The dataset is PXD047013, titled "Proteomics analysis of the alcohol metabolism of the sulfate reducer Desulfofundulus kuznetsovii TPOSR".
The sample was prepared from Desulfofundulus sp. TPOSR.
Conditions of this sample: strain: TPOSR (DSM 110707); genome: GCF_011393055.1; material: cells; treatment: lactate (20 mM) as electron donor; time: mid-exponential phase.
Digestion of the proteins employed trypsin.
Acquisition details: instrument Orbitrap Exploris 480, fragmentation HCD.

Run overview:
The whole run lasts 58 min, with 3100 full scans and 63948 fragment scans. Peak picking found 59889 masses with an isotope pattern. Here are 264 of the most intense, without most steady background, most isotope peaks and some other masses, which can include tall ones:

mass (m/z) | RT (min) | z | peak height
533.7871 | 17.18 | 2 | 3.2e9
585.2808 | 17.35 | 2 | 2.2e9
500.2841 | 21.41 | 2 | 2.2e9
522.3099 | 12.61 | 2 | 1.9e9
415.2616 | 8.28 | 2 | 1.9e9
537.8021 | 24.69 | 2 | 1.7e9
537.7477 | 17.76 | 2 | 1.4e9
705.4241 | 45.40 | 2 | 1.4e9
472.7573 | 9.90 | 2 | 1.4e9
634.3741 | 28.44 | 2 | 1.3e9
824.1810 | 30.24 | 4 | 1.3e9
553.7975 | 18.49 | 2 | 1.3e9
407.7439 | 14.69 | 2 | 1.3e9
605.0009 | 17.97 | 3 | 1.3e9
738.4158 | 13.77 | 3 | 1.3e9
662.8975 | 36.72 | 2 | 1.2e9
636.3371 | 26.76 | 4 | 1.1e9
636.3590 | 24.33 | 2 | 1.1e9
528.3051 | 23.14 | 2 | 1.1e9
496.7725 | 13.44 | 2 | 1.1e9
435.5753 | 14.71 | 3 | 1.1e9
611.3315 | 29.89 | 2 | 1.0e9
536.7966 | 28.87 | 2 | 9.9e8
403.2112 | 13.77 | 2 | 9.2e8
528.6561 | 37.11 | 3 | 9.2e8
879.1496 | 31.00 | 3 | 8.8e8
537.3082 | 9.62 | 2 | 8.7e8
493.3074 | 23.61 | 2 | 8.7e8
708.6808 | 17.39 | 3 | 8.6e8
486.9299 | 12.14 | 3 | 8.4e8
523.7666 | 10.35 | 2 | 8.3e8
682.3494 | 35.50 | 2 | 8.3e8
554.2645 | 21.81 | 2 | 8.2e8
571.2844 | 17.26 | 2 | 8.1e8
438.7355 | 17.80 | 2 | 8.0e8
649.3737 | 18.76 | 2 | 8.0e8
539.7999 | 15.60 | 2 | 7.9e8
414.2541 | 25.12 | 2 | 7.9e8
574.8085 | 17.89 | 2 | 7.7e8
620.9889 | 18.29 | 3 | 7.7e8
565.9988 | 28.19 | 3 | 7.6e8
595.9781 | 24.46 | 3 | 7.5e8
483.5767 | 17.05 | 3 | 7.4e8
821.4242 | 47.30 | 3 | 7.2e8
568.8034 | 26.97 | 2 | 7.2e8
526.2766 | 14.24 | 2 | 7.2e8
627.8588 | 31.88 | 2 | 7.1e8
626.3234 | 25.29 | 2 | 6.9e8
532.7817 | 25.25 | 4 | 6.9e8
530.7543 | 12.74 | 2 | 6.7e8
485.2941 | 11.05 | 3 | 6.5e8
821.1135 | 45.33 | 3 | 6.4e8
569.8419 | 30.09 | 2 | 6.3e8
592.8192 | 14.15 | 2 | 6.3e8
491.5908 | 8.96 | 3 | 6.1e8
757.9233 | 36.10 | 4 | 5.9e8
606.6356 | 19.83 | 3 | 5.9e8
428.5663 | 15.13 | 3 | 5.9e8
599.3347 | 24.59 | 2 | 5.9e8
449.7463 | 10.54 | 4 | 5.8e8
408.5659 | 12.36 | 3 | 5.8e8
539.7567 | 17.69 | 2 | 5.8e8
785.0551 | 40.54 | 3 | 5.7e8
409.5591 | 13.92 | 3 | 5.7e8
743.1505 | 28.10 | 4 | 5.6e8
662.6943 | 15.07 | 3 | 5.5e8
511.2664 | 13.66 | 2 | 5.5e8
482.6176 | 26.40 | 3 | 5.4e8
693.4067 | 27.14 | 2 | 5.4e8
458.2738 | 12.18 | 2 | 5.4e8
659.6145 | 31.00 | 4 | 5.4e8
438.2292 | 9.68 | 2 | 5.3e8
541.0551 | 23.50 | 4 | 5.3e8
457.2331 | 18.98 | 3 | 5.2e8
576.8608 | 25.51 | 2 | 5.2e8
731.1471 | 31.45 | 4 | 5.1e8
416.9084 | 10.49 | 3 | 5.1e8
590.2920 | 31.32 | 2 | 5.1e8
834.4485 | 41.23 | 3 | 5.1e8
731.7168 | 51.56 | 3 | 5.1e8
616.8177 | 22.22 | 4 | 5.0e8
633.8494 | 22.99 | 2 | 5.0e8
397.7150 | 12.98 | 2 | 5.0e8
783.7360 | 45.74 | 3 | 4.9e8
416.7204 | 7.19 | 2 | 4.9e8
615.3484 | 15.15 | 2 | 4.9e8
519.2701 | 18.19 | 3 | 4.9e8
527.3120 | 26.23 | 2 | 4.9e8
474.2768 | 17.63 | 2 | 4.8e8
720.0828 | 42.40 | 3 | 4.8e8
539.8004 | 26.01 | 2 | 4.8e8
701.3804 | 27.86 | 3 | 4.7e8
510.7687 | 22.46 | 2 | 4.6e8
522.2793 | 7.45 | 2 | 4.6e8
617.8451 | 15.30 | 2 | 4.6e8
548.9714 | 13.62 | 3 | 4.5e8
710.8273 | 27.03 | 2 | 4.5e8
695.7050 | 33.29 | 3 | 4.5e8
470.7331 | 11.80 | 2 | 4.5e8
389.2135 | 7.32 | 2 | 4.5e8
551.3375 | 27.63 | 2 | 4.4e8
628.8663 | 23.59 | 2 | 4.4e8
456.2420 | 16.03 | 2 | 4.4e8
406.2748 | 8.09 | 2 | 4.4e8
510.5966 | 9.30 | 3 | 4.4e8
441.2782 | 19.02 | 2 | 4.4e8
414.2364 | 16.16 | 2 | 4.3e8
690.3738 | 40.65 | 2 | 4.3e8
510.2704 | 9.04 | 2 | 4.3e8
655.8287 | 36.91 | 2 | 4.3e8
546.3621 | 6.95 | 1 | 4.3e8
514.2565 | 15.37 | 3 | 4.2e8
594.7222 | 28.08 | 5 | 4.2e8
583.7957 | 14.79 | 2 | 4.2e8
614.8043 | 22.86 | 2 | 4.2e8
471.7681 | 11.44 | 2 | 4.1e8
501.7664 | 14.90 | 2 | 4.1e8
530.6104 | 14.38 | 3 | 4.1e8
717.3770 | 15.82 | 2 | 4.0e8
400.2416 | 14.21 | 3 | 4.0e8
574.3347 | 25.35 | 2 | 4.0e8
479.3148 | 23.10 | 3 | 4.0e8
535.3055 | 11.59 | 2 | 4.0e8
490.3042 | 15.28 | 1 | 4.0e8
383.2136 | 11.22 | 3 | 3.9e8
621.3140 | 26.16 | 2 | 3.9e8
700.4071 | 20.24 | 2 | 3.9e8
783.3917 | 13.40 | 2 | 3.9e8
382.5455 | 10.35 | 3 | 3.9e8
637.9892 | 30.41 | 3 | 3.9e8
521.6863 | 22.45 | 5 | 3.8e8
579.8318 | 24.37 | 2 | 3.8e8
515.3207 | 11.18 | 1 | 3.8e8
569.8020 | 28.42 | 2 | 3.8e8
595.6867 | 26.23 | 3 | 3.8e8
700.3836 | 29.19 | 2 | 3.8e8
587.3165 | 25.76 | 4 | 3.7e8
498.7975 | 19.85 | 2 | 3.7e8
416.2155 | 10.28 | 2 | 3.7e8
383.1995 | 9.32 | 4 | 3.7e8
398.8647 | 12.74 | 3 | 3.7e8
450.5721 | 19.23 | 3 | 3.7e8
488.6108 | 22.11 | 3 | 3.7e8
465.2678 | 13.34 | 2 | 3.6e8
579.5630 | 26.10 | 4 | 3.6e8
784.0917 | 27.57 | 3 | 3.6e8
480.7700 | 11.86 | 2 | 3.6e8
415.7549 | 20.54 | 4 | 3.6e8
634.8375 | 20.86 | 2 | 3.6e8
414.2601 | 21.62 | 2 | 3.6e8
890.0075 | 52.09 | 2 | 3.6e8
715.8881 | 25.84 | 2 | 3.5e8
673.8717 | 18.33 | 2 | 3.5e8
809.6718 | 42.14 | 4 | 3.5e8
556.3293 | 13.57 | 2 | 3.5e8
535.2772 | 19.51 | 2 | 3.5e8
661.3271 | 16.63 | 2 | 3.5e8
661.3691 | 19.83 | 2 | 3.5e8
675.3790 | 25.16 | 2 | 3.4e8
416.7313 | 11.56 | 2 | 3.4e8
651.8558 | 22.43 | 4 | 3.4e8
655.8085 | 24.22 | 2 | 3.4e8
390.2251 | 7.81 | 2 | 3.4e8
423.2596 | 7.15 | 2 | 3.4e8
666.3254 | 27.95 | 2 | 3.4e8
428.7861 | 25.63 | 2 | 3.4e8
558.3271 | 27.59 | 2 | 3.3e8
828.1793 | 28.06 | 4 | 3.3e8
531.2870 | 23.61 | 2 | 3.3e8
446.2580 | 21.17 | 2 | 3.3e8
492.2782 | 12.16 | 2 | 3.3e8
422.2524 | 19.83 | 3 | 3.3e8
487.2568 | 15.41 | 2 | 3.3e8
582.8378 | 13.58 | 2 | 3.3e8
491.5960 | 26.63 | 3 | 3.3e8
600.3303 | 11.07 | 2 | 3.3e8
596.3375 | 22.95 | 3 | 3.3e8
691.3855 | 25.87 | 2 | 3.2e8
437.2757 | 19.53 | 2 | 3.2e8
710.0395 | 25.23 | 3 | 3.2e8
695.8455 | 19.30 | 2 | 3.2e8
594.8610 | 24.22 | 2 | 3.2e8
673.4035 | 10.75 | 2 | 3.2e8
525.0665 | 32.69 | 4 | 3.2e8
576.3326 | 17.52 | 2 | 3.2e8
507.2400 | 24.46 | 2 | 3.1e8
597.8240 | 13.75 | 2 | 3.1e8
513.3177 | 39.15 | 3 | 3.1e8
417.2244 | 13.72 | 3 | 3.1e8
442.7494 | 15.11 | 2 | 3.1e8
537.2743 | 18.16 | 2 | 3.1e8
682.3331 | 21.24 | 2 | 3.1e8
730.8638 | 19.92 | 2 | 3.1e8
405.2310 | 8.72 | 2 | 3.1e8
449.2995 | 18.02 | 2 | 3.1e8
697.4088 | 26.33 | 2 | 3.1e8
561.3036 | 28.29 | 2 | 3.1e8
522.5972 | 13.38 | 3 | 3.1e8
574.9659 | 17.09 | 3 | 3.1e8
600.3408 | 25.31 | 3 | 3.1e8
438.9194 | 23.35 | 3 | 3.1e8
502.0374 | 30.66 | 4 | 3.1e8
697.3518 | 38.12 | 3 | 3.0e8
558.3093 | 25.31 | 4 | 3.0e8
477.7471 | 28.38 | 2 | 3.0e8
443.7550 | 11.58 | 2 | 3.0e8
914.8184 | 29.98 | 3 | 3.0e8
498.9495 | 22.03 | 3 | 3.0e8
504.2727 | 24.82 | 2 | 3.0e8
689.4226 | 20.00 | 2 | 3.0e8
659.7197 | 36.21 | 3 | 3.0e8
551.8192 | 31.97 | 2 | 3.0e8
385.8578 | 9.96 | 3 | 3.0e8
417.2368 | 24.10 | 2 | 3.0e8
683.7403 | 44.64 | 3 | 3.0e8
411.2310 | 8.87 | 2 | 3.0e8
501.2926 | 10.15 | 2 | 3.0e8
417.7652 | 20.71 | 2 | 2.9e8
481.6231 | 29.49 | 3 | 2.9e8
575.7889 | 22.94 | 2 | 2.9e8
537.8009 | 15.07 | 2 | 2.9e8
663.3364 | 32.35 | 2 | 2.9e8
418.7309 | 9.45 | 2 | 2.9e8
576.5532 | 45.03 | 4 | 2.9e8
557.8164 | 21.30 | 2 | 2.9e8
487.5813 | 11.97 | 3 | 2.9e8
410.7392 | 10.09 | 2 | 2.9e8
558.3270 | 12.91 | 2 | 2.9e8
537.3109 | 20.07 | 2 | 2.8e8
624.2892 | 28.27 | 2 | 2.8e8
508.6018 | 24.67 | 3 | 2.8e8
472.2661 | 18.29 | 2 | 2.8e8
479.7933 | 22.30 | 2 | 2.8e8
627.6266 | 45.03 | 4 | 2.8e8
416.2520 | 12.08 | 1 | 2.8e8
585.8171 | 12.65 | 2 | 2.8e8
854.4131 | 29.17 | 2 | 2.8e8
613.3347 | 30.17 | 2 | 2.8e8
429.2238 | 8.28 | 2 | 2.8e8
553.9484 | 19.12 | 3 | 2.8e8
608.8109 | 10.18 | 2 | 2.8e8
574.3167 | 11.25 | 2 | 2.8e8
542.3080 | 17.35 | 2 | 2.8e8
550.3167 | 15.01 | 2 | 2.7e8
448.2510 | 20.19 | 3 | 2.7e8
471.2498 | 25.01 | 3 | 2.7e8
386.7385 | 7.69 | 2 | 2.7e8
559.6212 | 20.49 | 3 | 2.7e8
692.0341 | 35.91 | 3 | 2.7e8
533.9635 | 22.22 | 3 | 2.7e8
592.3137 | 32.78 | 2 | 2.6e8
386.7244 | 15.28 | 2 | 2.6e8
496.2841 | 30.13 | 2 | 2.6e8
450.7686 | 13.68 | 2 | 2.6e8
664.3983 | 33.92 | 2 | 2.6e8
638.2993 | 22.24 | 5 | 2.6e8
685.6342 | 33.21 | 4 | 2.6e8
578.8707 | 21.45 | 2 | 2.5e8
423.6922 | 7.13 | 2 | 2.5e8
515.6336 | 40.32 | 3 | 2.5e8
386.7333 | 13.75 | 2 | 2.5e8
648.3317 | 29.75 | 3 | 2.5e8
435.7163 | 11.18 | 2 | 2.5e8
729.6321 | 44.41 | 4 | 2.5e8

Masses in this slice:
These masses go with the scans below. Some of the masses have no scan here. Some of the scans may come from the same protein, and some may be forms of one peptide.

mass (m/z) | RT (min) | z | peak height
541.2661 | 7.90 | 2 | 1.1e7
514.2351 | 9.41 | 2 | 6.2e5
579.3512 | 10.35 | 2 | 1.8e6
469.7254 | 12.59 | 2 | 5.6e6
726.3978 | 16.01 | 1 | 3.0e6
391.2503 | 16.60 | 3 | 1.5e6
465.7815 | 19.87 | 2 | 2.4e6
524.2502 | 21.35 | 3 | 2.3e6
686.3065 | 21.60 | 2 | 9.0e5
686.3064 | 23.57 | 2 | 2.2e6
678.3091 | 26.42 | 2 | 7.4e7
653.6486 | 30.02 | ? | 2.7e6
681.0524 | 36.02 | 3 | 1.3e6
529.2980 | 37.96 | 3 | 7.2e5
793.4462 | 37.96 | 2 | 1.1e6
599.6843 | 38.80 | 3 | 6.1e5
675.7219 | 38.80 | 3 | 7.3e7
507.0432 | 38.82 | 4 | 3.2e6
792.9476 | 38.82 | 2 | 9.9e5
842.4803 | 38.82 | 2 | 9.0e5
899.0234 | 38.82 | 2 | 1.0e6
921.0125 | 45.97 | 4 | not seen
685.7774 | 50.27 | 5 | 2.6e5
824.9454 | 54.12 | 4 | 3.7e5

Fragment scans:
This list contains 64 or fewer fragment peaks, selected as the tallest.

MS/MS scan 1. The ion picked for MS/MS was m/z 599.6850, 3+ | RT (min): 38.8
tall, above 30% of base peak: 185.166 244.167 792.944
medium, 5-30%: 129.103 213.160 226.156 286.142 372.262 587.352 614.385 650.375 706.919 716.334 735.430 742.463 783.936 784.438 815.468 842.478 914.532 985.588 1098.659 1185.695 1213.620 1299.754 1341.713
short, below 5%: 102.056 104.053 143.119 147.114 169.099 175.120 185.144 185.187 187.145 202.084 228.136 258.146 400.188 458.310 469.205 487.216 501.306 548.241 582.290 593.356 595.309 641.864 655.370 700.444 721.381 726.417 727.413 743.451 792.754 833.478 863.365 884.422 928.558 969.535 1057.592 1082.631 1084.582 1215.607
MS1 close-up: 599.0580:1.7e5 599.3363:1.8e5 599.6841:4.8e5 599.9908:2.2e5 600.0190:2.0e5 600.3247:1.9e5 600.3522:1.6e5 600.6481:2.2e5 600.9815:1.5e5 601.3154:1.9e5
Best hit: LVDGLNSLGWKLEKPK
Probability: 0.99
Competing matches: nothing close
Interpreted peaks: 102.056 -> immonium E | 129.103 -> y1-H2O | 147.114 -> y1 | 185.166 -> a2 | 202.084 -> int(NS) | 213.160 -> b2 | 226.156 -> y2-H2O | 228.136 -> int(LN) | 244.167 -> y2 | 258.146 -> int(EK) | 286.142 -> int(DGL) | 372.262 -> y3 | 501.306 -> y4 | 593.356 -> y10^2 | 595.309 -> b6-NH3 | 614.385 -> y5 | 641.864 -> y11-NH3^2 | 650.375 -> y11^2 | 706.919 -> y12^2 | 726.417 -> y13-H2O^2 | 735.430 -> y13^2 | 783.936 -> y14-H2O^2 | 784.438 -> y14-NH3^2 | 792.944 -> y14^2 | 833.478 -> y15-H2O^2 | 842.478 -> y15^2 | 928.558 -> y7 | 985.588 -> y8 | 1185.695 -> y10 | 1299.754 -> y11

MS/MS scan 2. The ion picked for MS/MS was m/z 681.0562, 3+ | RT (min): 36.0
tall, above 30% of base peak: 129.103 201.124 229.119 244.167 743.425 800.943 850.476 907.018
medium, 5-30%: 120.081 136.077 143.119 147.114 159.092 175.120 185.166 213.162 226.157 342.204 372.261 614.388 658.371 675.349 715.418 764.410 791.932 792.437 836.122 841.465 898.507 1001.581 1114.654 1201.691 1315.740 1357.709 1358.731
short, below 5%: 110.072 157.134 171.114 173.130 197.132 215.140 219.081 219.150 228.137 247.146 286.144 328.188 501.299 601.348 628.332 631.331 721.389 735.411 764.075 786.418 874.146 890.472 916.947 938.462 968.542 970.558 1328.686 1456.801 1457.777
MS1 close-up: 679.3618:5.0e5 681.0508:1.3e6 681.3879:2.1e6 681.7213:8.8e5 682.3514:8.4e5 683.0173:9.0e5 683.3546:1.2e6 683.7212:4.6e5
Against scan 1, the neutral mass is about 244.11 Da heavier. The peaks in common include that scan's y1, y2, y3, y4 and y5.
Best hit: DILVDGLNSLGW(+15.99)KLEKPK
Probability: 0.70
Competing matches: anything else 0.30
Interpreted peaks: 129.103 -> y1-H2O | 143.119 -> int(GL-CO) | 147.114 -> y1 | 159.092 -> immonium W | 171.114 -> int(GL) | 185.166 -> int(LV-CO) | 201.124 -> a2 | 213.162 -> int(LV) | 226.157 -> y2-H2O | 228.137 -> int(LN) | 229.119 -> b2 | 244.167 -> y2 | 328.188 -> int(LVD) | 342.204 -> b3 | 372.261 -> y3 | 501.299 -> y4 | 601.348 -> y10^2 | 614.388 -> y5 | 658.371 -> y11^2 | 743.425 -> y13^2 | 791.932 -> y14-H2O^2 | 792.437 -> y14-NH3^2 | 800.943 -> y14^2 | 841.465 -> y15-H2O^2 | 850.476 -> y15^2 | 898.507 -> y16-NH3^2 | 907.018 -> y16^2 | 1001.581 -> y8 | 1114.654 -> y9 | 1201.691 -> y10 | 1315.740 -> y11

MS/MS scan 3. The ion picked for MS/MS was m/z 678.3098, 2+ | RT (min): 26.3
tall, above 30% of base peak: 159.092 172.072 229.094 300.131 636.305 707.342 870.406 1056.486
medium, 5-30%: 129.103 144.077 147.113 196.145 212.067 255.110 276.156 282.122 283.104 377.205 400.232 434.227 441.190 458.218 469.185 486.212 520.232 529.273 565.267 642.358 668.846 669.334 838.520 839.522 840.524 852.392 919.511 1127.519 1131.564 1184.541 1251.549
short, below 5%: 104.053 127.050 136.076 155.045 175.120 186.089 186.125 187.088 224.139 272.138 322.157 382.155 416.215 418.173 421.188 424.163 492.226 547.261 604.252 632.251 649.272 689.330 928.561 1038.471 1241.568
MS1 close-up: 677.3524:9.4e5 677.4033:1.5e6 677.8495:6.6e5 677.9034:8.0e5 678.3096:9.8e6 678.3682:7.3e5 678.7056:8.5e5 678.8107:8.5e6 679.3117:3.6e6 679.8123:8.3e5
Best hit: NGGAWYAAMGTEK
Probability: 0.99
Competing matches: nothing close
Interpreted peaks: 104.053 -> immonium M | 129.103 -> y1-H2O | 136.076 -> immonium Y | 144.077 -> a2 | 147.113 -> y1 | 155.045 -> b2-NH3 | 159.092 -> immonium W | 172.072 -> b2 | 186.089 -> int(GGA) | 212.067 -> b3-NH3 | 229.094 -> b3 | 272.138 -> a4 | 276.156 -> y2 | 282.122 -> b4-H2O | 283.104 -> b4-NH3 | 300.131 -> b4 | 377.205 -> y3 | 416.215 -> y4-H2O | 421.188 -> int(AWY) | 434.227 -> y4 | 458.218 -> a5 | 469.185 -> b5-NH3 | 486.212 -> b5 | 492.226 -> int(AWYA) | 520.232 -> y9-NH3^2 | 547.261 -> y5-H2O | 565.267 -> y5 | 632.251 -> b6-NH3 | 636.305 -> y6 | 649.272 -> b6 | 689.330 -> y7-H2O | 707.342 -> y7 | 852.392 -> y8-H2O | 870.406 -> y8 | 1038.471 -> y9-H2O | 1056.486 -> y9 | 1127.519 -> y10 | 1184.541 -> y11 | 1241.568 -> y12

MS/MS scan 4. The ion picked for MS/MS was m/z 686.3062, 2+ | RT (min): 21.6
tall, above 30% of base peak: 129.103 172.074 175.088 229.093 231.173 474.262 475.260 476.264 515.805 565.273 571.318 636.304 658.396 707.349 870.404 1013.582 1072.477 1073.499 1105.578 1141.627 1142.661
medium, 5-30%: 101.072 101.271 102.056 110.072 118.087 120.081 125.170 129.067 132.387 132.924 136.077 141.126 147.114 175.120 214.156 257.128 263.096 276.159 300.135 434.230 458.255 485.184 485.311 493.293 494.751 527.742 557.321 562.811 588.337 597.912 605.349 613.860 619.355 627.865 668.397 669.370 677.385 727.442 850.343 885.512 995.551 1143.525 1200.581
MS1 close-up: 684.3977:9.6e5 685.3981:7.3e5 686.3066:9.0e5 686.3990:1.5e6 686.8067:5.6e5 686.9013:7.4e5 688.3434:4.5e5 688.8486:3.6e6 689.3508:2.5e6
Compared with scan 3, the neutral mass is about 15.99 Da heavier. Recurring here: that scan's b4, y1, y2, y4, y5, y6, y7 and y8. Shifted by that mass: that scan's y9 to 1072.477, y10 to 1143.525.
Best hit: NGGAW(+15.99)YAAMGTEK
Probability: 0.99
Competing matches: nothing close
Interpreted peaks: 102.056 -> immonium E | 129.103 -> y1-H2O | 136.077 -> immonium Y | 147.114 -> y1 | 172.074 -> b2 | 229.093 -> b3 | 276.159 -> y2 | 300.135 -> b4 | 434.230 -> y4 | 485.184 -> b5-NH3 | 527.742 -> y9-H2O^2 | 565.273 -> y5 | 636.304 -> y6 | 707.349 -> y7 | 870.404 -> y8 | 1072.477 -> y9 | 1143.525 -> y10

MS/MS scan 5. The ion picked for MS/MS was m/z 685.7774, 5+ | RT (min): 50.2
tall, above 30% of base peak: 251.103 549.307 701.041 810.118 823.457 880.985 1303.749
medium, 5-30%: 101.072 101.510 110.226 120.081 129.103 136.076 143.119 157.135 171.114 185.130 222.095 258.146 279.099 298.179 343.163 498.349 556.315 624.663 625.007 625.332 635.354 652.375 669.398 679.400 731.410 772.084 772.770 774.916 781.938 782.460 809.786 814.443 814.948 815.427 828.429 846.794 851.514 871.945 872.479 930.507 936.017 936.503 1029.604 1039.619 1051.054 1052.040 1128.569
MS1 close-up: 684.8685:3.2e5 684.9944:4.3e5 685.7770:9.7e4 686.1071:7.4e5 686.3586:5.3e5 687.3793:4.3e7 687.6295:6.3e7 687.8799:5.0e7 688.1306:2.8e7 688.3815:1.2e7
Best hit: KAAGIDIISLGIGDPDQPTPDHIIEELIKEAR
Probability: 0.60
Competing matches: anything else 0.40
Interpreted peaks: 101.072 -> immonium Q | 258.146 -> int(SLG) | 343.163 -> int(GIGD) | 556.315 -> b6 | 652.375 -> b7-NH3 | 669.398 -> b7 | 701.041 -> y18^3 | 781.938 -> y13^2 | 823.457 -> y14-H2O^2 | 851.514 -> b9-H2O | 872.479 -> b18-H2O^2 | 880.985 -> y15^2 | 936.017 -> y16-H2O^2 | 936.503 -> y16-NH3^2 | 1039.619 -> b11 | 1051.054 -> y18^2 | 1128.569 -> y20-NH3^2

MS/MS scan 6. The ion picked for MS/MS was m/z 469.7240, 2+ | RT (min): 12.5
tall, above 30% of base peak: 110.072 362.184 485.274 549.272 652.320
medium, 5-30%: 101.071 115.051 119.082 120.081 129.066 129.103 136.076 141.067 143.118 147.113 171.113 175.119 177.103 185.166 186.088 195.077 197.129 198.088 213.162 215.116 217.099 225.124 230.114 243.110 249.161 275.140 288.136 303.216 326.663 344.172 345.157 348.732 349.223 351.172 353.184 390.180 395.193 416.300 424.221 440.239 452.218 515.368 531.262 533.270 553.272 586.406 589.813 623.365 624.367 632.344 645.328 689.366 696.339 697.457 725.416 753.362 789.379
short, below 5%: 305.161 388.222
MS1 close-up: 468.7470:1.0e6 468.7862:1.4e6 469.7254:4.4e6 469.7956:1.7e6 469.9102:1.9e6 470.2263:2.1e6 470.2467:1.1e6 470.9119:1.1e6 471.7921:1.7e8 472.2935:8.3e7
Best hit: GGAGFPTGM(+15.99)K
Probability: 0.99
Competing matches: nothing close
Interpreted peaks: 115.051 -> b2 | 120.081 -> immonium F | 129.103 -> y1-H2O | 147.113 -> y1 | 186.088 -> b3 | 215.116 -> a4 | 243.110 -> b4 | 275.140 -> y5^2 | 351.172 -> y3 | 362.184 -> a5 | 388.222 -> y4-CH4SO | 390.180 -> b5 | 452.218 -> y4 | 485.274 -> y5-CH4SO | 531.262 -> y5-H2O | 549.272 -> y5 | 632.344 -> y6-CH4SO | 689.366 -> y7-CH4SO | 696.339 -> y6 | 753.362 -> y7

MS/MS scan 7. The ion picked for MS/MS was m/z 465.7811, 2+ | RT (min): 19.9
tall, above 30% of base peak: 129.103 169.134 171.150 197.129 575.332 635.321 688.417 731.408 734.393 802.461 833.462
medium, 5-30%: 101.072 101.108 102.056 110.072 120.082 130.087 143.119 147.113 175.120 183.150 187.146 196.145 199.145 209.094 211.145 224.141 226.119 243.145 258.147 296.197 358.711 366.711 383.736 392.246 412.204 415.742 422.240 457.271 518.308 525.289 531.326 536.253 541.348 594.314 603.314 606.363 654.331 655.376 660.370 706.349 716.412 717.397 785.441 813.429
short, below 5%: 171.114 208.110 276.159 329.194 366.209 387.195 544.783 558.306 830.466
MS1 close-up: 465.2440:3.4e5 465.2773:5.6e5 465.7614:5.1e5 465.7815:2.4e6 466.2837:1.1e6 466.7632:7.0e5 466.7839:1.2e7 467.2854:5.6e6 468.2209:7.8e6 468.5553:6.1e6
Best hit: KNLGPVRF
Probability: 0.90
Competing matches: nothing close
Interpreted peaks: 101.108 -> a1 | 120.082 -> immonium F | 226.119 -> b2-NH3 | 243.145 -> b2 | 457.271 -> precursor-NH3^2 | 518.308 -> y4 | 558.306 -> y5-NH3 | 575.332 -> y5 | 688.417 -> y6 | 785.441 -> y7-NH3 | 802.461 -> y7

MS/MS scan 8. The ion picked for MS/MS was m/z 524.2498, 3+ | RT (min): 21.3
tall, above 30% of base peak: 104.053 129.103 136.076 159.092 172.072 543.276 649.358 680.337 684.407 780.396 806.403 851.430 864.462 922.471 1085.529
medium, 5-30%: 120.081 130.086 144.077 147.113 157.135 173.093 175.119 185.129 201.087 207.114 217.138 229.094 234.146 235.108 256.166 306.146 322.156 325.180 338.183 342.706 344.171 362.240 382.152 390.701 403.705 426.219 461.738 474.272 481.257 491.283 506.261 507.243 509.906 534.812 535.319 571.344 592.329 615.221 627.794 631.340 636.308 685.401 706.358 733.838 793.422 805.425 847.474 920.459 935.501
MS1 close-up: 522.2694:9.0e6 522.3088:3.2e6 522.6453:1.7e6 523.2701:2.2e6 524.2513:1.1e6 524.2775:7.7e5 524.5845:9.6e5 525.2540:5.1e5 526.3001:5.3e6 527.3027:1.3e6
Relative to scan 3, the neutral mass is about 215.12 Da heavier. Shared peaks include that scan's b2, b3 and y1. Shifted by that mass: that scan's y2 to 491.283 (y4 here), y3 to 592.329 (y5 here), y4 to 649.358 (y6 here), y5 to 780.396 (y7 here), y6 to 851.430 (y8 here).
Best hit: NGGAWYAAMGTEKSK
Probability: 0.99
Competing matches: nothing close
Interpreted peaks: 104.053 -> immonium M | 129.103 -> y1-H2O | 130.086 -> y1-NH3 | 136.076 -> immonium Y | 144.077 -> a2 | 147.113 -> y1 | 159.092 -> immonium W | 172.072 -> b2 | 207.114 -> int(YA-CO) | 229.094 -> b3 | 234.146 -> y2 | 235.108 -> int(YA) | 306.146 -> int(YAA) | 325.180 -> y6^2 | 362.240 -> y3 | 390.701 -> y7^2 | 426.219 -> y8^2 | 461.738 -> y9^2 | 491.283 -> y4 | 543.276 -> y10^2 | 592.329 -> y5 | 627.794 -> y11-NH3^2 | 631.340 -> y6-H2O | 636.308 -> y11^2 | 649.358 -> y6 | 780.396 -> y7 | 851.430 -> y8 | 922.471 -> y9 | 1085.529 -> y10

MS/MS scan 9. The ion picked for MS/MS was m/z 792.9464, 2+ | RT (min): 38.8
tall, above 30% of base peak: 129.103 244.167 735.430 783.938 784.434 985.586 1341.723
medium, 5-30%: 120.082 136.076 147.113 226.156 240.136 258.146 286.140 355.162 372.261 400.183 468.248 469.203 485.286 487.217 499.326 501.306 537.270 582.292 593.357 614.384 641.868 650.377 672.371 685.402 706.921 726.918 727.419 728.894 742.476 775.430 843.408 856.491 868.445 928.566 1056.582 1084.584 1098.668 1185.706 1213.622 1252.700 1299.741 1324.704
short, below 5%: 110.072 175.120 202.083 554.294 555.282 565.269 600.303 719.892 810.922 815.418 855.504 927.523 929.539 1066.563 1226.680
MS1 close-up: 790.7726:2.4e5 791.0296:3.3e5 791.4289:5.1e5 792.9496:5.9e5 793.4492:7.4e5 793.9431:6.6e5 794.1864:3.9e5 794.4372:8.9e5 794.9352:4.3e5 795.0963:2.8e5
Against scan 1, the neutral mass is about 212.15 Da lighter. The two peak together, so the shorter may have broken off the longer in the ion source. Shared peaks include that scan's y7, y8, y10, y10^2, y11, y11^2, y12^2 and y13^2.
Best hit: DGLNSLGWKLEKPK
Probability: 0.99
Competing matches: nothing close
Interpreted peaks: 129.103 -> y1-H2O | 147.113 -> y1 | 202.083 -> int(NS) | 226.156 -> y2-H2O | 244.167 -> y2 | 258.146 -> a3 | 286.140 -> b3 | 372.261 -> y3 | 400.183 -> b4 | 469.203 -> b5-H2O | 485.286 -> int(LGWK) | 487.217 -> b5 | 499.326 -> int(KLEK) | 501.306 -> y4 | 582.292 -> b6-H2O | 593.357 -> y10^2 | 600.303 -> b6 | 614.384 -> y5 | 641.868 -> y11-NH3^2 | 650.377 -> y11^2 | 706.921 -> y12^2 | 719.892 -> b13^2 | 726.918 -> y13-NH3^2 | 727.419 -> y13-NH3^2 13C | 735.430 -> y13^2 | 742.476 -> y6 | 783.938 -> precursor-H2O^2 | 784.434 -> precursor-NH3^2 | 843.408 -> b8 | 928.566 -> y7 | 985.586 -> y8 | 1056.582 -> a10 | 1066.563 -> b10-H2O | 1084.584 -> b10 | 1098.668 -> y9 | 1185.706 -> y10 | 1213.622 -> b11 | 1299.741 -> y11 | 1324.704 -> b12-NH3 | 1341.723 -> b12

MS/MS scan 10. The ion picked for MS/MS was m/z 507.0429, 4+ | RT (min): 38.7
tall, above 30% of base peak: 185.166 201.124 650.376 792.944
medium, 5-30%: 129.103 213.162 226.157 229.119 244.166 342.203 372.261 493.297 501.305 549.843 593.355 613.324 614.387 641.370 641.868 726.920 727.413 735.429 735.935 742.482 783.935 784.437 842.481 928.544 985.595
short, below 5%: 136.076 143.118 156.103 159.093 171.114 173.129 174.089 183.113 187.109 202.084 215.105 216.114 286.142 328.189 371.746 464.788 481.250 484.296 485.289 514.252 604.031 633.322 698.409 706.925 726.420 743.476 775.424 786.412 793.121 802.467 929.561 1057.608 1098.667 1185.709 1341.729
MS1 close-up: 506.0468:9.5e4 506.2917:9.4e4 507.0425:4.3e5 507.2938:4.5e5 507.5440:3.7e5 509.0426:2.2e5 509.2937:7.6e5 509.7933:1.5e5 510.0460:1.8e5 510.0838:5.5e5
Against scan 1, the neutral mass is about 228.11 Da heavier. The two peak together, so the shorter may have broken off the longer in the ion source. The peaks in common include scan 1's y8, y10, y10^2, y11^2, y12^2, y13^2, y14^2 and y15^2.
Best hit: DILVDGLNSLGWKLEKPK
Probability: 0.99
Competing matches: nothing close
Interpreted peaks: 129.103 -> y1-H2O | 143.118 -> int(GL-CO) | 159.093 -> immonium W | 171.114 -> int(GL) | 174.089 -> int(NS-CO) | 185.166 -> int(LV-CO) | 187.109 -> int(VD-CO) | 201.124 -> a2 | 202.084 -> int(NS) | 213.162 -> int(LV) | 215.105 -> int(VD) | 226.157 -> y2-H2O | 229.119 -> b2 | 244.166 -> y2 | 286.142 -> int(DGL) | 328.189 -> int(LVD) | 342.203 -> b3 | 371.746 -> y6^2 | 372.261 -> y3 | 464.788 -> y7^2 | 484.296 -> y8-H2O^2 | 485.289 -> int(LGWK) | 493.297 -> y8^2 | 501.305 -> y4 | 549.843 -> y9^2 | 593.355 -> y10^2 | 613.324 -> b6 | 614.387 -> y5 | 641.370 -> y11-H2O^2 | 641.868 -> y11-NH3^2 | 650.376 -> y11^2 | 698.409 -> y12-NH3^2 | 706.925 -> y12^2 | 726.420 -> y13-H2O^2 | 726.920 -> y13-NH3^2 | 735.429 -> y13^2 | 735.935 -> y13^2 13C | 742.482 -> y6 | 783.935 -> y14-H2O^2 | 784.437 -> y14-NH3^2 | 792.944 -> y14^2 | 842.481 -> y15^2 | 985.595 -> y8 | 1098.667 -> y9 | 1185.709 -> y10

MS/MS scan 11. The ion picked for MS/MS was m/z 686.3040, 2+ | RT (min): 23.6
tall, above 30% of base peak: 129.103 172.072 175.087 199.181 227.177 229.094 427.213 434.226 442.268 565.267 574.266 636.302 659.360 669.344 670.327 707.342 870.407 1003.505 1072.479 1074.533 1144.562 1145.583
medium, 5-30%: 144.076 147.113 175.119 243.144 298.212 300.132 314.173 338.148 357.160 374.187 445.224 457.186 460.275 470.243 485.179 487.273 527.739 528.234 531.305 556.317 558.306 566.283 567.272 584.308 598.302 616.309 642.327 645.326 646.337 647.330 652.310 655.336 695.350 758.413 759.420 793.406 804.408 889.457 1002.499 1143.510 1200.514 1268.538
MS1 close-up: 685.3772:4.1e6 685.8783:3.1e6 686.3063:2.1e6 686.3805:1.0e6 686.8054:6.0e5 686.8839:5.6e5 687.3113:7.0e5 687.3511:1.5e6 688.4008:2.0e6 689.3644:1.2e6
Same precursor as scan 4, but 2 min later. The peaks in common include that scan's y1, y4, y5, y6, y7, y8, y9 and y10.
Best hit: NGGAW(+15.99)YAAMGTEK
Probability: 0.99
Competing matches: nothing close
Interpreted peaks: 129.103 -> y1-H2O | 144.076 -> a2 | 147.113 -> y1 | 172.072 -> b2 | 229.094 -> b3 | 300.132 -> b4 | 434.226 -> y4 | 485.179 -> b5-NH3 | 527.739 -> y9-H2O^2 | 528.234 -> y9-NH3^2 | 565.267 -> y5 | 636.302 -> y6 | 707.342 -> y7 | 870.407 -> y8 | 1072.479 -> y9 | 1143.510 -> y10

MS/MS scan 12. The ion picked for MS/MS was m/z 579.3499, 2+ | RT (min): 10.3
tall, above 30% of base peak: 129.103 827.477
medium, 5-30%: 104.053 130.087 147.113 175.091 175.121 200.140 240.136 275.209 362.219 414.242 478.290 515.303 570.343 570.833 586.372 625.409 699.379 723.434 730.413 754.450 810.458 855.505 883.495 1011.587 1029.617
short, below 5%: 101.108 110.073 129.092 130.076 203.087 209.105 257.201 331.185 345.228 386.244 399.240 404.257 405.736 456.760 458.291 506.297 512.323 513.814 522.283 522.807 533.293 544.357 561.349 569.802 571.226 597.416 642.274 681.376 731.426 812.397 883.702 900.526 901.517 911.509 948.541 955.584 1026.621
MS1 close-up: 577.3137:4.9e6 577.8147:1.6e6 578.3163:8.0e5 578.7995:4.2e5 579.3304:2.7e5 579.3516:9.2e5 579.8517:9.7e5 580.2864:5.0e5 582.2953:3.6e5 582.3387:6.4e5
Best hit: IERLIEEKK
Probability: 0.99
Competing matches: nothing close
Interpreted peaks: 101.108 -> immonium K | 129.103 -> y1-H2O | 130.087 -> y1-NH3 | 147.113 -> y1 | 257.201 -> y2-H2O | 275.209 -> y2 | 386.244 -> y3-H2O | 399.240 -> b3 | 404.257 -> y3 | 458.291 -> y7^2 | 506.297 -> b8^2 | 512.323 -> b4 | 522.807 -> y8^2 | 533.293 -> y4 | 570.343 -> precursor-H2O^2 | 570.833 -> precursor-NH3^2 | 597.416 -> a5 | 625.409 -> b5 | 754.450 -> b6 | 883.495 -> b7 | 1011.587 -> b8
Looks chimeric with: GGMTSHAAVVAR (2+, m/z 578.80): 175.121 -> y1 | 345.228 -> y3 | 586.372 -> y6 | 642.274 -> b7 | 723.434 -> y7 | 810.458 -> y8 | 911.509 -> y9

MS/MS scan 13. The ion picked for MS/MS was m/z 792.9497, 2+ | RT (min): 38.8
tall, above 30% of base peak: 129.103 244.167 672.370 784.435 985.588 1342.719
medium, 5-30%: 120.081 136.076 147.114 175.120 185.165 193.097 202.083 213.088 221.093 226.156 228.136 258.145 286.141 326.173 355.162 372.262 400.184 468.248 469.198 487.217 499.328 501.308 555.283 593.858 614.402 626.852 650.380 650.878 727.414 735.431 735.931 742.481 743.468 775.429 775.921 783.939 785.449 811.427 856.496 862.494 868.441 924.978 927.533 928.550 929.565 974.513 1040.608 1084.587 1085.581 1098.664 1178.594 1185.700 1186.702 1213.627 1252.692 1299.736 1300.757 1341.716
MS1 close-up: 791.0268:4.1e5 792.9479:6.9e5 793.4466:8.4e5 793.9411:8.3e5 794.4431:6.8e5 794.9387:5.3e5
Same precursor as scan 9 and at about the same time. Recurring here: that scan's y4, y6, y8, y9, y10, y11, y11^2 and y13^2.
Best hit: DGLNSLGWKLEKPK
Probability: 0.90
Competing matches: nothing close
Interpreted peaks: 129.103 -> y1-H2O | 147.114 -> y1 | 202.083 -> int(NS) | 226.156 -> y2-H2O | 228.136 -> int(LN) | 244.167 -> y2 | 258.145 -> a3 | 286.141 -> b3 | 372.262 -> y3 | 400.184 -> b4 | 487.217 -> b5 | 499.328 -> int(KLEK) | 501.308 -> y4 | 650.380 -> y11^2 | 650.878 -> y11^2 13C | 735.431 -> y13^2 | 735.931 -> y13^2 13C | 742.481 -> y6 | 783.939 -> precursor-H2O^2 | 784.435 -> precursor-NH3^2 | 985.588 -> y8 | 1084.587 -> b10 | 1085.581 -> b10 13C | 1098.664 -> y9 | 1185.700 -> y10 | 1186.702 -> y10 13C | 1213.627 -> b11 | 1299.736 -> y11 | 1341.716 -> b12 | 1342.719 -> b12 13C

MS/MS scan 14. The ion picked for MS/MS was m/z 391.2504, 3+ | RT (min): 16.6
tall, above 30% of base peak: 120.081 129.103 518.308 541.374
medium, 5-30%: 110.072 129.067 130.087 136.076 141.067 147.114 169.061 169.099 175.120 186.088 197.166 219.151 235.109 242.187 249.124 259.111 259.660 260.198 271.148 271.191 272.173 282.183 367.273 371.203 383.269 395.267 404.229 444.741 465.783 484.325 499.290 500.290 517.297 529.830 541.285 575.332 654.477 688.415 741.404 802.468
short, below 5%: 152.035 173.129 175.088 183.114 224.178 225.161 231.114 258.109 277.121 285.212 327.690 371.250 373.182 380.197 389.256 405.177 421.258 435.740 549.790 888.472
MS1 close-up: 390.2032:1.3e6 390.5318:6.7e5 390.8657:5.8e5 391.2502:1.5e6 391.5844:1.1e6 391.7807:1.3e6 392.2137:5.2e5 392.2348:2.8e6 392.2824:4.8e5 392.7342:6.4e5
Relative to scan 7, this peptide measures about 241.18 Da heavier. Shared peaks include that scan's y4, y5, y6 and y7. Shifted by that mass: scan 7's b2 to 484.325 (b4 here).
Best hit: IKKNLGPVRF
Probability: 0.99
Competing matches: nothing close
Interpreted peaks: 120.081 -> immonium F | 224.178 -> b2-H2O | 225.161 -> b2-NH3 | 242.187 -> b2 | 259.660 -> y4^2 | 404.229 -> y3-NH3 | 421.258 -> y3 | 465.783 -> y8^2 | 484.325 -> b4 | 518.308 -> y4 | 529.830 -> y9^2 | 575.332 -> y5 | 688.415 -> y6 | 802.468 -> y7

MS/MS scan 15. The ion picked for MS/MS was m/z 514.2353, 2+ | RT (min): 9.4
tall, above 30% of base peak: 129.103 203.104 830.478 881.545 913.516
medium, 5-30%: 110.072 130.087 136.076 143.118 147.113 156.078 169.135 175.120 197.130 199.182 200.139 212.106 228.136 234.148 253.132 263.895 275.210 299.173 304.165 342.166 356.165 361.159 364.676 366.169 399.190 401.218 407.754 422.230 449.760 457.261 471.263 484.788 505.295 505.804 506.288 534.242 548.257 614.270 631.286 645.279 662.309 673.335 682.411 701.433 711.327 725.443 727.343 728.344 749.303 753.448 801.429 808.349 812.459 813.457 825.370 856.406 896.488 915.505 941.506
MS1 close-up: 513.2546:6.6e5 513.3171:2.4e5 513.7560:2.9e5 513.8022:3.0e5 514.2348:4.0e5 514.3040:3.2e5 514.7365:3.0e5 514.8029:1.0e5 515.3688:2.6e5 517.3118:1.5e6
Best hit: NPANHQYPS
Probability: 0.98
Competing matches: nothing close
Interpreted peaks: 110.072 -> immonium H | 136.076 -> immonium Y | 203.104 -> y2 | 212.106 -> b2 | 366.169 -> y3 | 534.242 -> b5 | 614.270 -> y5-NH3 | 631.286 -> y5 | 645.279 -> b6-NH3 | 662.309 -> b6 | 711.327 -> int(PANHQY) | 808.349 -> b7-NH3 | 825.370 -> b7

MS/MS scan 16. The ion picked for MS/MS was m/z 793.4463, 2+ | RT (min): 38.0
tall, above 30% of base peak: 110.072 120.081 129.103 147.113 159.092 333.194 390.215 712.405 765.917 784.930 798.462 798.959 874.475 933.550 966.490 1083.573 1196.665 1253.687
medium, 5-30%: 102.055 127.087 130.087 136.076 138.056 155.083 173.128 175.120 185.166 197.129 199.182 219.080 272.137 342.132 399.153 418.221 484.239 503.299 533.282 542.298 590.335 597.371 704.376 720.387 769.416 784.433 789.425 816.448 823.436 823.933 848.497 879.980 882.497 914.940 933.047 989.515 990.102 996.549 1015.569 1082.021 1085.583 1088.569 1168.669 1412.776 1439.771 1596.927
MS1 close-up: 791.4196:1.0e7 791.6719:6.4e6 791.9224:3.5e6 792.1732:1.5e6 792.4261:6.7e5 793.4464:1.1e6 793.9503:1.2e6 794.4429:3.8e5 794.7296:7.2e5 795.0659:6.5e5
Best hit: RDILVDGLNSLGWK
Probability: 0.99
Competing matches: nothing close
Interpreted peaks: 129.103 -> y1-H2O | 130.087 -> y1-NH3 | 147.113 -> y1 | 159.092 -> immonium W | 272.137 -> b2 | 333.194 -> y2 | 390.215 -> y3 | 503.299 -> y4 | 533.282 -> b10-H2O^2 | 542.298 -> b10^2 | 590.335 -> y5 | 597.371 -> b5 | 704.376 -> y6 | 712.405 -> b6 | 720.387 -> b13^2 | 769.416 -> b7 | 784.433 -> precursor-H2O^2 | 784.930 -> precursor-NH3^2 | 874.475 -> y8 | 882.497 -> b8 | 989.515 -> y9 | 996.549 -> b9 | 1083.573 -> b10 | 1088.569 -> y10 | 1168.669 -> a11 | 1196.665 -> b11 | 1253.687 -> b12 | 1439.771 -> b13

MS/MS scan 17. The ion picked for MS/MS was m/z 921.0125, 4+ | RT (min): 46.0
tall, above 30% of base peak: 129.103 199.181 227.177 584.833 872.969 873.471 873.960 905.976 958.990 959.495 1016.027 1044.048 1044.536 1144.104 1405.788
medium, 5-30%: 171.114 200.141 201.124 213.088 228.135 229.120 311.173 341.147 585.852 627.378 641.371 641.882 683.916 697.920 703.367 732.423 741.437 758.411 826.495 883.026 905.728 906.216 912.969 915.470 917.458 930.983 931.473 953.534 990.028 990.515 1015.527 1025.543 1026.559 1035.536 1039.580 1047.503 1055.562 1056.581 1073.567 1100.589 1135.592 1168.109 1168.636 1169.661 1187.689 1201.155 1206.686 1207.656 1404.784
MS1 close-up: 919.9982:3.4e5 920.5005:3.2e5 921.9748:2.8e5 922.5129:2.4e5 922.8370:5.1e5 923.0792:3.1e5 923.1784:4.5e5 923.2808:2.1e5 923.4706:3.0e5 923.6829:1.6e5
Best hit: LIEEKKAAGIDIISLGIGDPDQPTPDHIIEELIK
Probability: 0.90
Competing matches: nothing close
Interpreted peaks: 129.103 -> y1-H2O | 199.181 -> a2 | 227.177 -> b2 | 228.135 -> int(GIG) | 341.147 -> int(PDQ) | 584.833 -> b11^2 | 641.371 -> b12^2 | 697.920 -> b13^2 | 732.423 -> b14-H2O^2 | 741.437 -> b14^2 | 758.411 -> y13-NH3^2 | 826.495 -> b16^2 | 872.969 -> y15^2 | 873.471 -> y15^2 13C | 883.026 -> b17^2 | 958.990 -> y17^2 | 959.495 -> y17^2 13C | 1015.527 -> y18^2 | 1035.536 -> y19-NH3^2 | 1044.048 -> y19^2 | 1100.589 -> y20^2 | 1135.592 -> y21-NH3^2 | 1144.104 -> y21^2 | 1206.686 -> y10 | 1404.784 -> y12 | 1405.788 -> y12 13C

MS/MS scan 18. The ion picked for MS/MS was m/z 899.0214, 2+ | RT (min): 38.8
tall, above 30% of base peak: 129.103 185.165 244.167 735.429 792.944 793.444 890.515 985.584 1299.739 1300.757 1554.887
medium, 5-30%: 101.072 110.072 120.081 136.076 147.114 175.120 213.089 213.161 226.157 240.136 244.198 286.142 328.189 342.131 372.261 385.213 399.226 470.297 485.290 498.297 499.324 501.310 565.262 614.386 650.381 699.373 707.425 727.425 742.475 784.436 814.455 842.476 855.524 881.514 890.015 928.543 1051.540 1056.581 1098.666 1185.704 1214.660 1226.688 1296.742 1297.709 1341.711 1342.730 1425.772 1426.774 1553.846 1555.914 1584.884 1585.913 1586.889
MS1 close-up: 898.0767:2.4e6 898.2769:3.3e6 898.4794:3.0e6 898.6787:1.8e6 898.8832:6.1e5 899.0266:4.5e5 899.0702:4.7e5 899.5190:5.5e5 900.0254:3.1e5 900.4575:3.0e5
The same neutral mass as scan 1, at another charge and at about the same time. Shared peaks include that scan's y7, y8, y10, y11, y11^2, y13^2, y14^2 and y15^2.
Best hit: LVDGLNSLGWKLEKPK
Probability: 0.99
Competing matches: nothing close
Interpreted peaks: 129.103 -> y1-H2O | 147.114 -> y1 | 185.165 -> a2 | 213.161 -> b2 | 226.157 -> y2-H2O | 244.167 -> y2 | 286.142 -> int(DGL) | 328.189 -> b3 | 372.261 -> y3 | 385.213 -> b4 | 470.297 -> a5 | 485.290 -> int(LGWK) | 498.297 -> b5 | 499.324 -> int(KLEK) | 501.310 -> y4 | 614.386 -> y5 | 650.381 -> y11^2 | 699.373 -> b7 | 735.429 -> y13^2 | 742.475 -> y6 | 784.436 -> y14-NH3^2 | 792.944 -> y14^2 | 793.444 -> y14^2 13C | 842.476 -> y15^2 | 890.015 -> precursor-H2O^2 | 890.515 -> precursor-NH3^2 | 928.543 -> y7 | 985.584 -> y8 | 1098.666 -> y9 | 1185.704 -> y10 | 1296.742 -> b12 | 1299.739 -> y11 | 1425.772 -> b13 | 1426.774 -> b13 13C | 1553.846 -> b14 | 1584.884 -> y14

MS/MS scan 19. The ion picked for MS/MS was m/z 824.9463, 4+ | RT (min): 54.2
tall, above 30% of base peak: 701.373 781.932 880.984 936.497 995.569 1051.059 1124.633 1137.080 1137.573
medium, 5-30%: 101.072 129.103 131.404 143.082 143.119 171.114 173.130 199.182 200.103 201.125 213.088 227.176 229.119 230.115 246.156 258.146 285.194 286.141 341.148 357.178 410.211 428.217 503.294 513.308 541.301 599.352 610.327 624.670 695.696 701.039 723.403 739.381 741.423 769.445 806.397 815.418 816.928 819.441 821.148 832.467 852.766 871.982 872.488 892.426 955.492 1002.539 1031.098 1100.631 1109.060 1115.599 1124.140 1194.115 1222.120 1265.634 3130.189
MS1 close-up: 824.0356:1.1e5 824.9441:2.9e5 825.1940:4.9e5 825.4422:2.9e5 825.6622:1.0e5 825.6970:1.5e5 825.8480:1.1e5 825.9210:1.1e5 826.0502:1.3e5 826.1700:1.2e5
Best hit: AAGIDIISLGIGDPDQPTPDHIIEELIKEAR
Probability: 0.99
Competing matches: nothing close
Interpreted peaks: 101.072 -> immonium Q | 143.082 -> b2 | 143.119 -> int(GI-CO) | 171.114 -> int(GI) | 173.130 -> int(IS-CO) | 199.182 -> int(II-CO) | 200.103 -> b3 | 201.125 -> int(IS) | 213.088 -> int(DP) | 227.176 -> int(II) | 229.119 -> int(ID) | 246.156 -> y2 | 258.146 -> int(KE) | 286.141 -> int(GID) | 341.148 -> int(PDQ) | 357.178 -> int(AGID) | 410.211 -> b5-H2O | 428.217 -> b5 | 503.294 -> y4 | 513.308 -> a6 | 541.301 -> b6 | 599.352 -> y5-NH3 | 701.039 -> y18^3 | 701.373 -> y18^3 13C | 723.403 -> b8-H2O | 739.381 -> y19^3 | 741.423 -> b8 | 781.932 -> y13^2 | 832.467 -> y14^2 | 871.982 -> y15-H2O^2 | 872.488 -> y15-H2O^2 13C | 880.984 -> y15^2 | 936.497 -> y16-NH3^2 | 1002.539 -> y17^2 | 1051.059 -> y18^2 | 1100.631 -> y9 | 1137.080 -> y20^2 | 1137.573 -> y20^2 13C | 1222.120 -> y22^2

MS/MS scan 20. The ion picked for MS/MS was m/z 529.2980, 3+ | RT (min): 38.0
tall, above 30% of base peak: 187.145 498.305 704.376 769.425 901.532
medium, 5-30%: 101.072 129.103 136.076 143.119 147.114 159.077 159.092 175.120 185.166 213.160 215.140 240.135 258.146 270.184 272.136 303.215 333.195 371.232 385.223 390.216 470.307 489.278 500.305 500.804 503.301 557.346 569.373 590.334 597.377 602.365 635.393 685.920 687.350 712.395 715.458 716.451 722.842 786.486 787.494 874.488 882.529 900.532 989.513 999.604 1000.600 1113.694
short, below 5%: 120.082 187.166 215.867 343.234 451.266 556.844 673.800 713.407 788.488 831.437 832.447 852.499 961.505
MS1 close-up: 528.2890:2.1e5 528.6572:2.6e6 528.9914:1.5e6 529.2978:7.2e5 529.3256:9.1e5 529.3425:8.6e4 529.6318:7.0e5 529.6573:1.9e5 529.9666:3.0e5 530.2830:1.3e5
Same neutral mass as scan 16, at another charge and at about the same time. The peaks in common include that scan's y1, y2, y3, y4, y5, y6, y8 and y9.
Best hit: RDILVDGLNSLGWK
Probability: 0.99
Competing matches: nothing close
Interpreted peaks: 129.103 -> y1-H2O | 147.114 -> y1 | 159.092 -> immonium W | 240.135 -> int(SLG-H2O) | 258.146 -> int(SLG) | 272.136 -> b2 | 333.195 -> y2 | 385.223 -> b3 | 390.216 -> y3 | 498.305 -> b4 | 503.301 -> y4 | 590.334 -> y5 | 597.377 -> b5 | 687.350 -> y6-NH3 | 704.376 -> y6 | 769.425 -> b7 | 874.488 -> y8 | 989.513 -> y9
Looks chimeric with: TLTGVLVNAIIGEKR (3+, m/z 528.66): 175.120 -> y1 | 215.140 -> b2 | 303.215 -> y2 | 489.278 -> y4 | 602.365 -> y5 | 786.486 -> y7 | 900.532 -> y8 | 999.604 -> y9

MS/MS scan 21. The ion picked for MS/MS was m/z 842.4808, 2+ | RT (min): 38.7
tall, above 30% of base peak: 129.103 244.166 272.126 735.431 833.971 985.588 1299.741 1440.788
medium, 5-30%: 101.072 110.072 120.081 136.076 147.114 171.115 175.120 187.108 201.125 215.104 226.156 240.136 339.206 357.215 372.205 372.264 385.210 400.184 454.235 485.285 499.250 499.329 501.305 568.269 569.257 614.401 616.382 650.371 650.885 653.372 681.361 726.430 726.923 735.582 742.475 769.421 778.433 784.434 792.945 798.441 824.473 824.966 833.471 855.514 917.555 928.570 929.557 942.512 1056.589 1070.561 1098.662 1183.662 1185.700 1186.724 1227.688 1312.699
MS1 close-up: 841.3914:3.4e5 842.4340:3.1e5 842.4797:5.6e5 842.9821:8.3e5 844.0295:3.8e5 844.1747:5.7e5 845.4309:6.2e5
Compared with scan 13, this peptide measures about 99.06 Da heavier. The two peak together, so the shorter may have broken off the longer in the ion source. The peaks in common include scan 13's y4, y6, y8, y9, y10, y11, y11^2 and y13^2. Shifted by that mass: that scan's b3 to 385.210 (b4 here), b4 to 499.250 (b5 here), b10 to 1183.662 (b11 here), b11 to 1312.699 (b12 here), b12 to 1440.788 (b13 here).
Best hit: VDGLNSLGWKLEKPK
Probability: 0.99
Competing matches: nothing close
Interpreted peaks: 129.103 -> y1-H2O | 147.114 -> y1 | 171.115 -> int(GL) | 187.108 -> a2 | 201.125 -> int(SL) | 215.104 -> b2 | 226.156 -> y2-H2O | 244.166 -> y2 | 272.126 -> b3 | 357.215 -> a4 | 372.205 -> int(GWK) | 372.264 -> y3 | 385.210 -> b4 | 400.184 -> int(DGLN) | 485.285 -> int(LGWK) | 499.250 -> b5 | 499.329 -> int(KLEK) | 501.305 -> y4 | 568.269 -> b6-H2O | 569.257 -> b6-NH3 | 650.371 -> y11^2 | 681.361 -> b7-H2O | 726.430 -> y13-H2O^2 | 726.923 -> y13-NH3^2 | 735.431 -> y13^2 | 742.475 -> y6 | 769.421 -> b14^2 | 784.434 -> y14-NH3^2 | 792.945 -> y14^2 | 833.471 -> precursor-H2O^2 | 833.971 -> precursor-NH3^2 | 928.570 -> y7 | 985.588 -> y8 | 1070.561 -> b10 | 1098.662 -> y9 | 1183.662 -> b11 | 1185.700 -> y10 | 1299.741 -> y11 | 1312.699 -> b12 | 1440.788 -> b13

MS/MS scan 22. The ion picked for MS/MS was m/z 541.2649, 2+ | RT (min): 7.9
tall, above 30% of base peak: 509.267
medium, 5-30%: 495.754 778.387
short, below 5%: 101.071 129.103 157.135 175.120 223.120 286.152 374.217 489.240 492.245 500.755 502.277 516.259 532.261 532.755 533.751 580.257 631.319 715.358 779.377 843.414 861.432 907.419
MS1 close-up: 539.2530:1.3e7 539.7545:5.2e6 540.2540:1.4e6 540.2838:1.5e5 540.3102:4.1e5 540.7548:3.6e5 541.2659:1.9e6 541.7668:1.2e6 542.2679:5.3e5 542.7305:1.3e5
Best hit: M(+15.99)RFEQAQR
Probability: 0.90
Competing matches: nothing close
Interpreted peaks: 101.071 -> immonium Q | 175.120 -> y1 | 286.152 -> y2-NH3 | 374.217 -> y3 | 502.277 -> y4 | 509.267 -> precursor-CH4SO^2 | 516.259 -> b4-CH4SO | 532.261 -> precursor-H2O^2 | 532.755 -> precursor-NH3^2 | 580.257 -> b4 | 631.319 -> y5 | 715.358 -> b6-CH4SO | 778.387 -> y6 | 843.414 -> b7-CH4SO | 907.419 -> b7

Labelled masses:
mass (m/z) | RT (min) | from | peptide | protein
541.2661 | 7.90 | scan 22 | M(+15.99)RFEQAQR | dapL
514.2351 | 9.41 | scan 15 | NPANHQYPS | dapL
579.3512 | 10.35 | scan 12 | IERLIEEKK | dapL
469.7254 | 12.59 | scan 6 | GGAGFPTGM(+15.99)K | NADH-quinone oxidoreductase subunit F (A0A1M6LVU7)
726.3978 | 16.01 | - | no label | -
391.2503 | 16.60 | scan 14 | IKKNLGPVRF | dapL
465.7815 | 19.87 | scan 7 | KNLGPVRF | dapL
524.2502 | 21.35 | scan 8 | NGGAWYAAMGTEKSK | NADH-quinone oxidoreductase subunit F (A0A1M6LVU7)
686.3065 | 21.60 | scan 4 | NGGAW(+15.99)YAAMGTEK | NADH-quinone oxidoreductase subunit F (A0A1M6LVU7)
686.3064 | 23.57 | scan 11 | NGGAW(+15.99)YAAMGTEK | NADH-quinone oxidoreductase subunit F (A0A1M6LVU7)
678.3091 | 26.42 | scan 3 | NGGAWYAAMGTEK | NADH-quinone oxidoreductase subunit F (A0A1M6LVU7)
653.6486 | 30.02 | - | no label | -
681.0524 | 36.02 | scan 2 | DILVDGLNSLGW(+15.99)KLEKPK (uncertain) | dapL, if the peptide is right
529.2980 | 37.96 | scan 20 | RDILVDGLNSLGWK | dapL
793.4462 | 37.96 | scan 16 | RDILVDGLNSLGWK | dapL
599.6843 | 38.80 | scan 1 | LVDGLNSLGWKLEKPK | dapL
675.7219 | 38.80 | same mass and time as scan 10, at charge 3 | DILVDGLNSLGWKLEKPK | dapL
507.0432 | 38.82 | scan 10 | DILVDGLNSLGWKLEKPK | dapL
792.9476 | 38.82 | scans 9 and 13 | DGLNSLGWKLEKPK | dapL
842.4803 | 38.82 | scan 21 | VDGLNSLGWKLEKPK | dapL
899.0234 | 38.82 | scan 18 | LVDGLNSLGWKLEKPK | dapL
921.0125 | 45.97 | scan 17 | LIEEKKAAGIDIISLGIGDPDQPTPDHIIEELIK | dapL
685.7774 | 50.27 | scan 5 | KAAGIDIISLGIGDPDQPTPDHIIEELIKEAR (uncertain) | dapL, if the peptide is right
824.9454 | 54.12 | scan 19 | AAGIDIISLGIGDPDQPTPDHIIEELIKEAR | dapL

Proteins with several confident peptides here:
- Scans 1, 7, 9, 10, 12, 13, 14, 15, 16, 17, 18, 19, 20, 21 and 22: 12 peptides of LL-diaminopimelate aminotransferase (dapL, A0A1M6BR64, Desulfofundulus thermosubterraneus). These scans cover residues 1-8, 20-68, 303-321 and 383-392 of its 392 residues. Scans 2 and 5 may belong here too.
- Scans 3, 4, 6, 8 and 11: 3 peptides of NADH-quinone oxidoreductase subunit F (SAMN02745219_03254, A0A1M6LVU7, Desulfofundulus thermosubterraneus). These scans cover residues 221-230 and 388-402 of its 650 residues.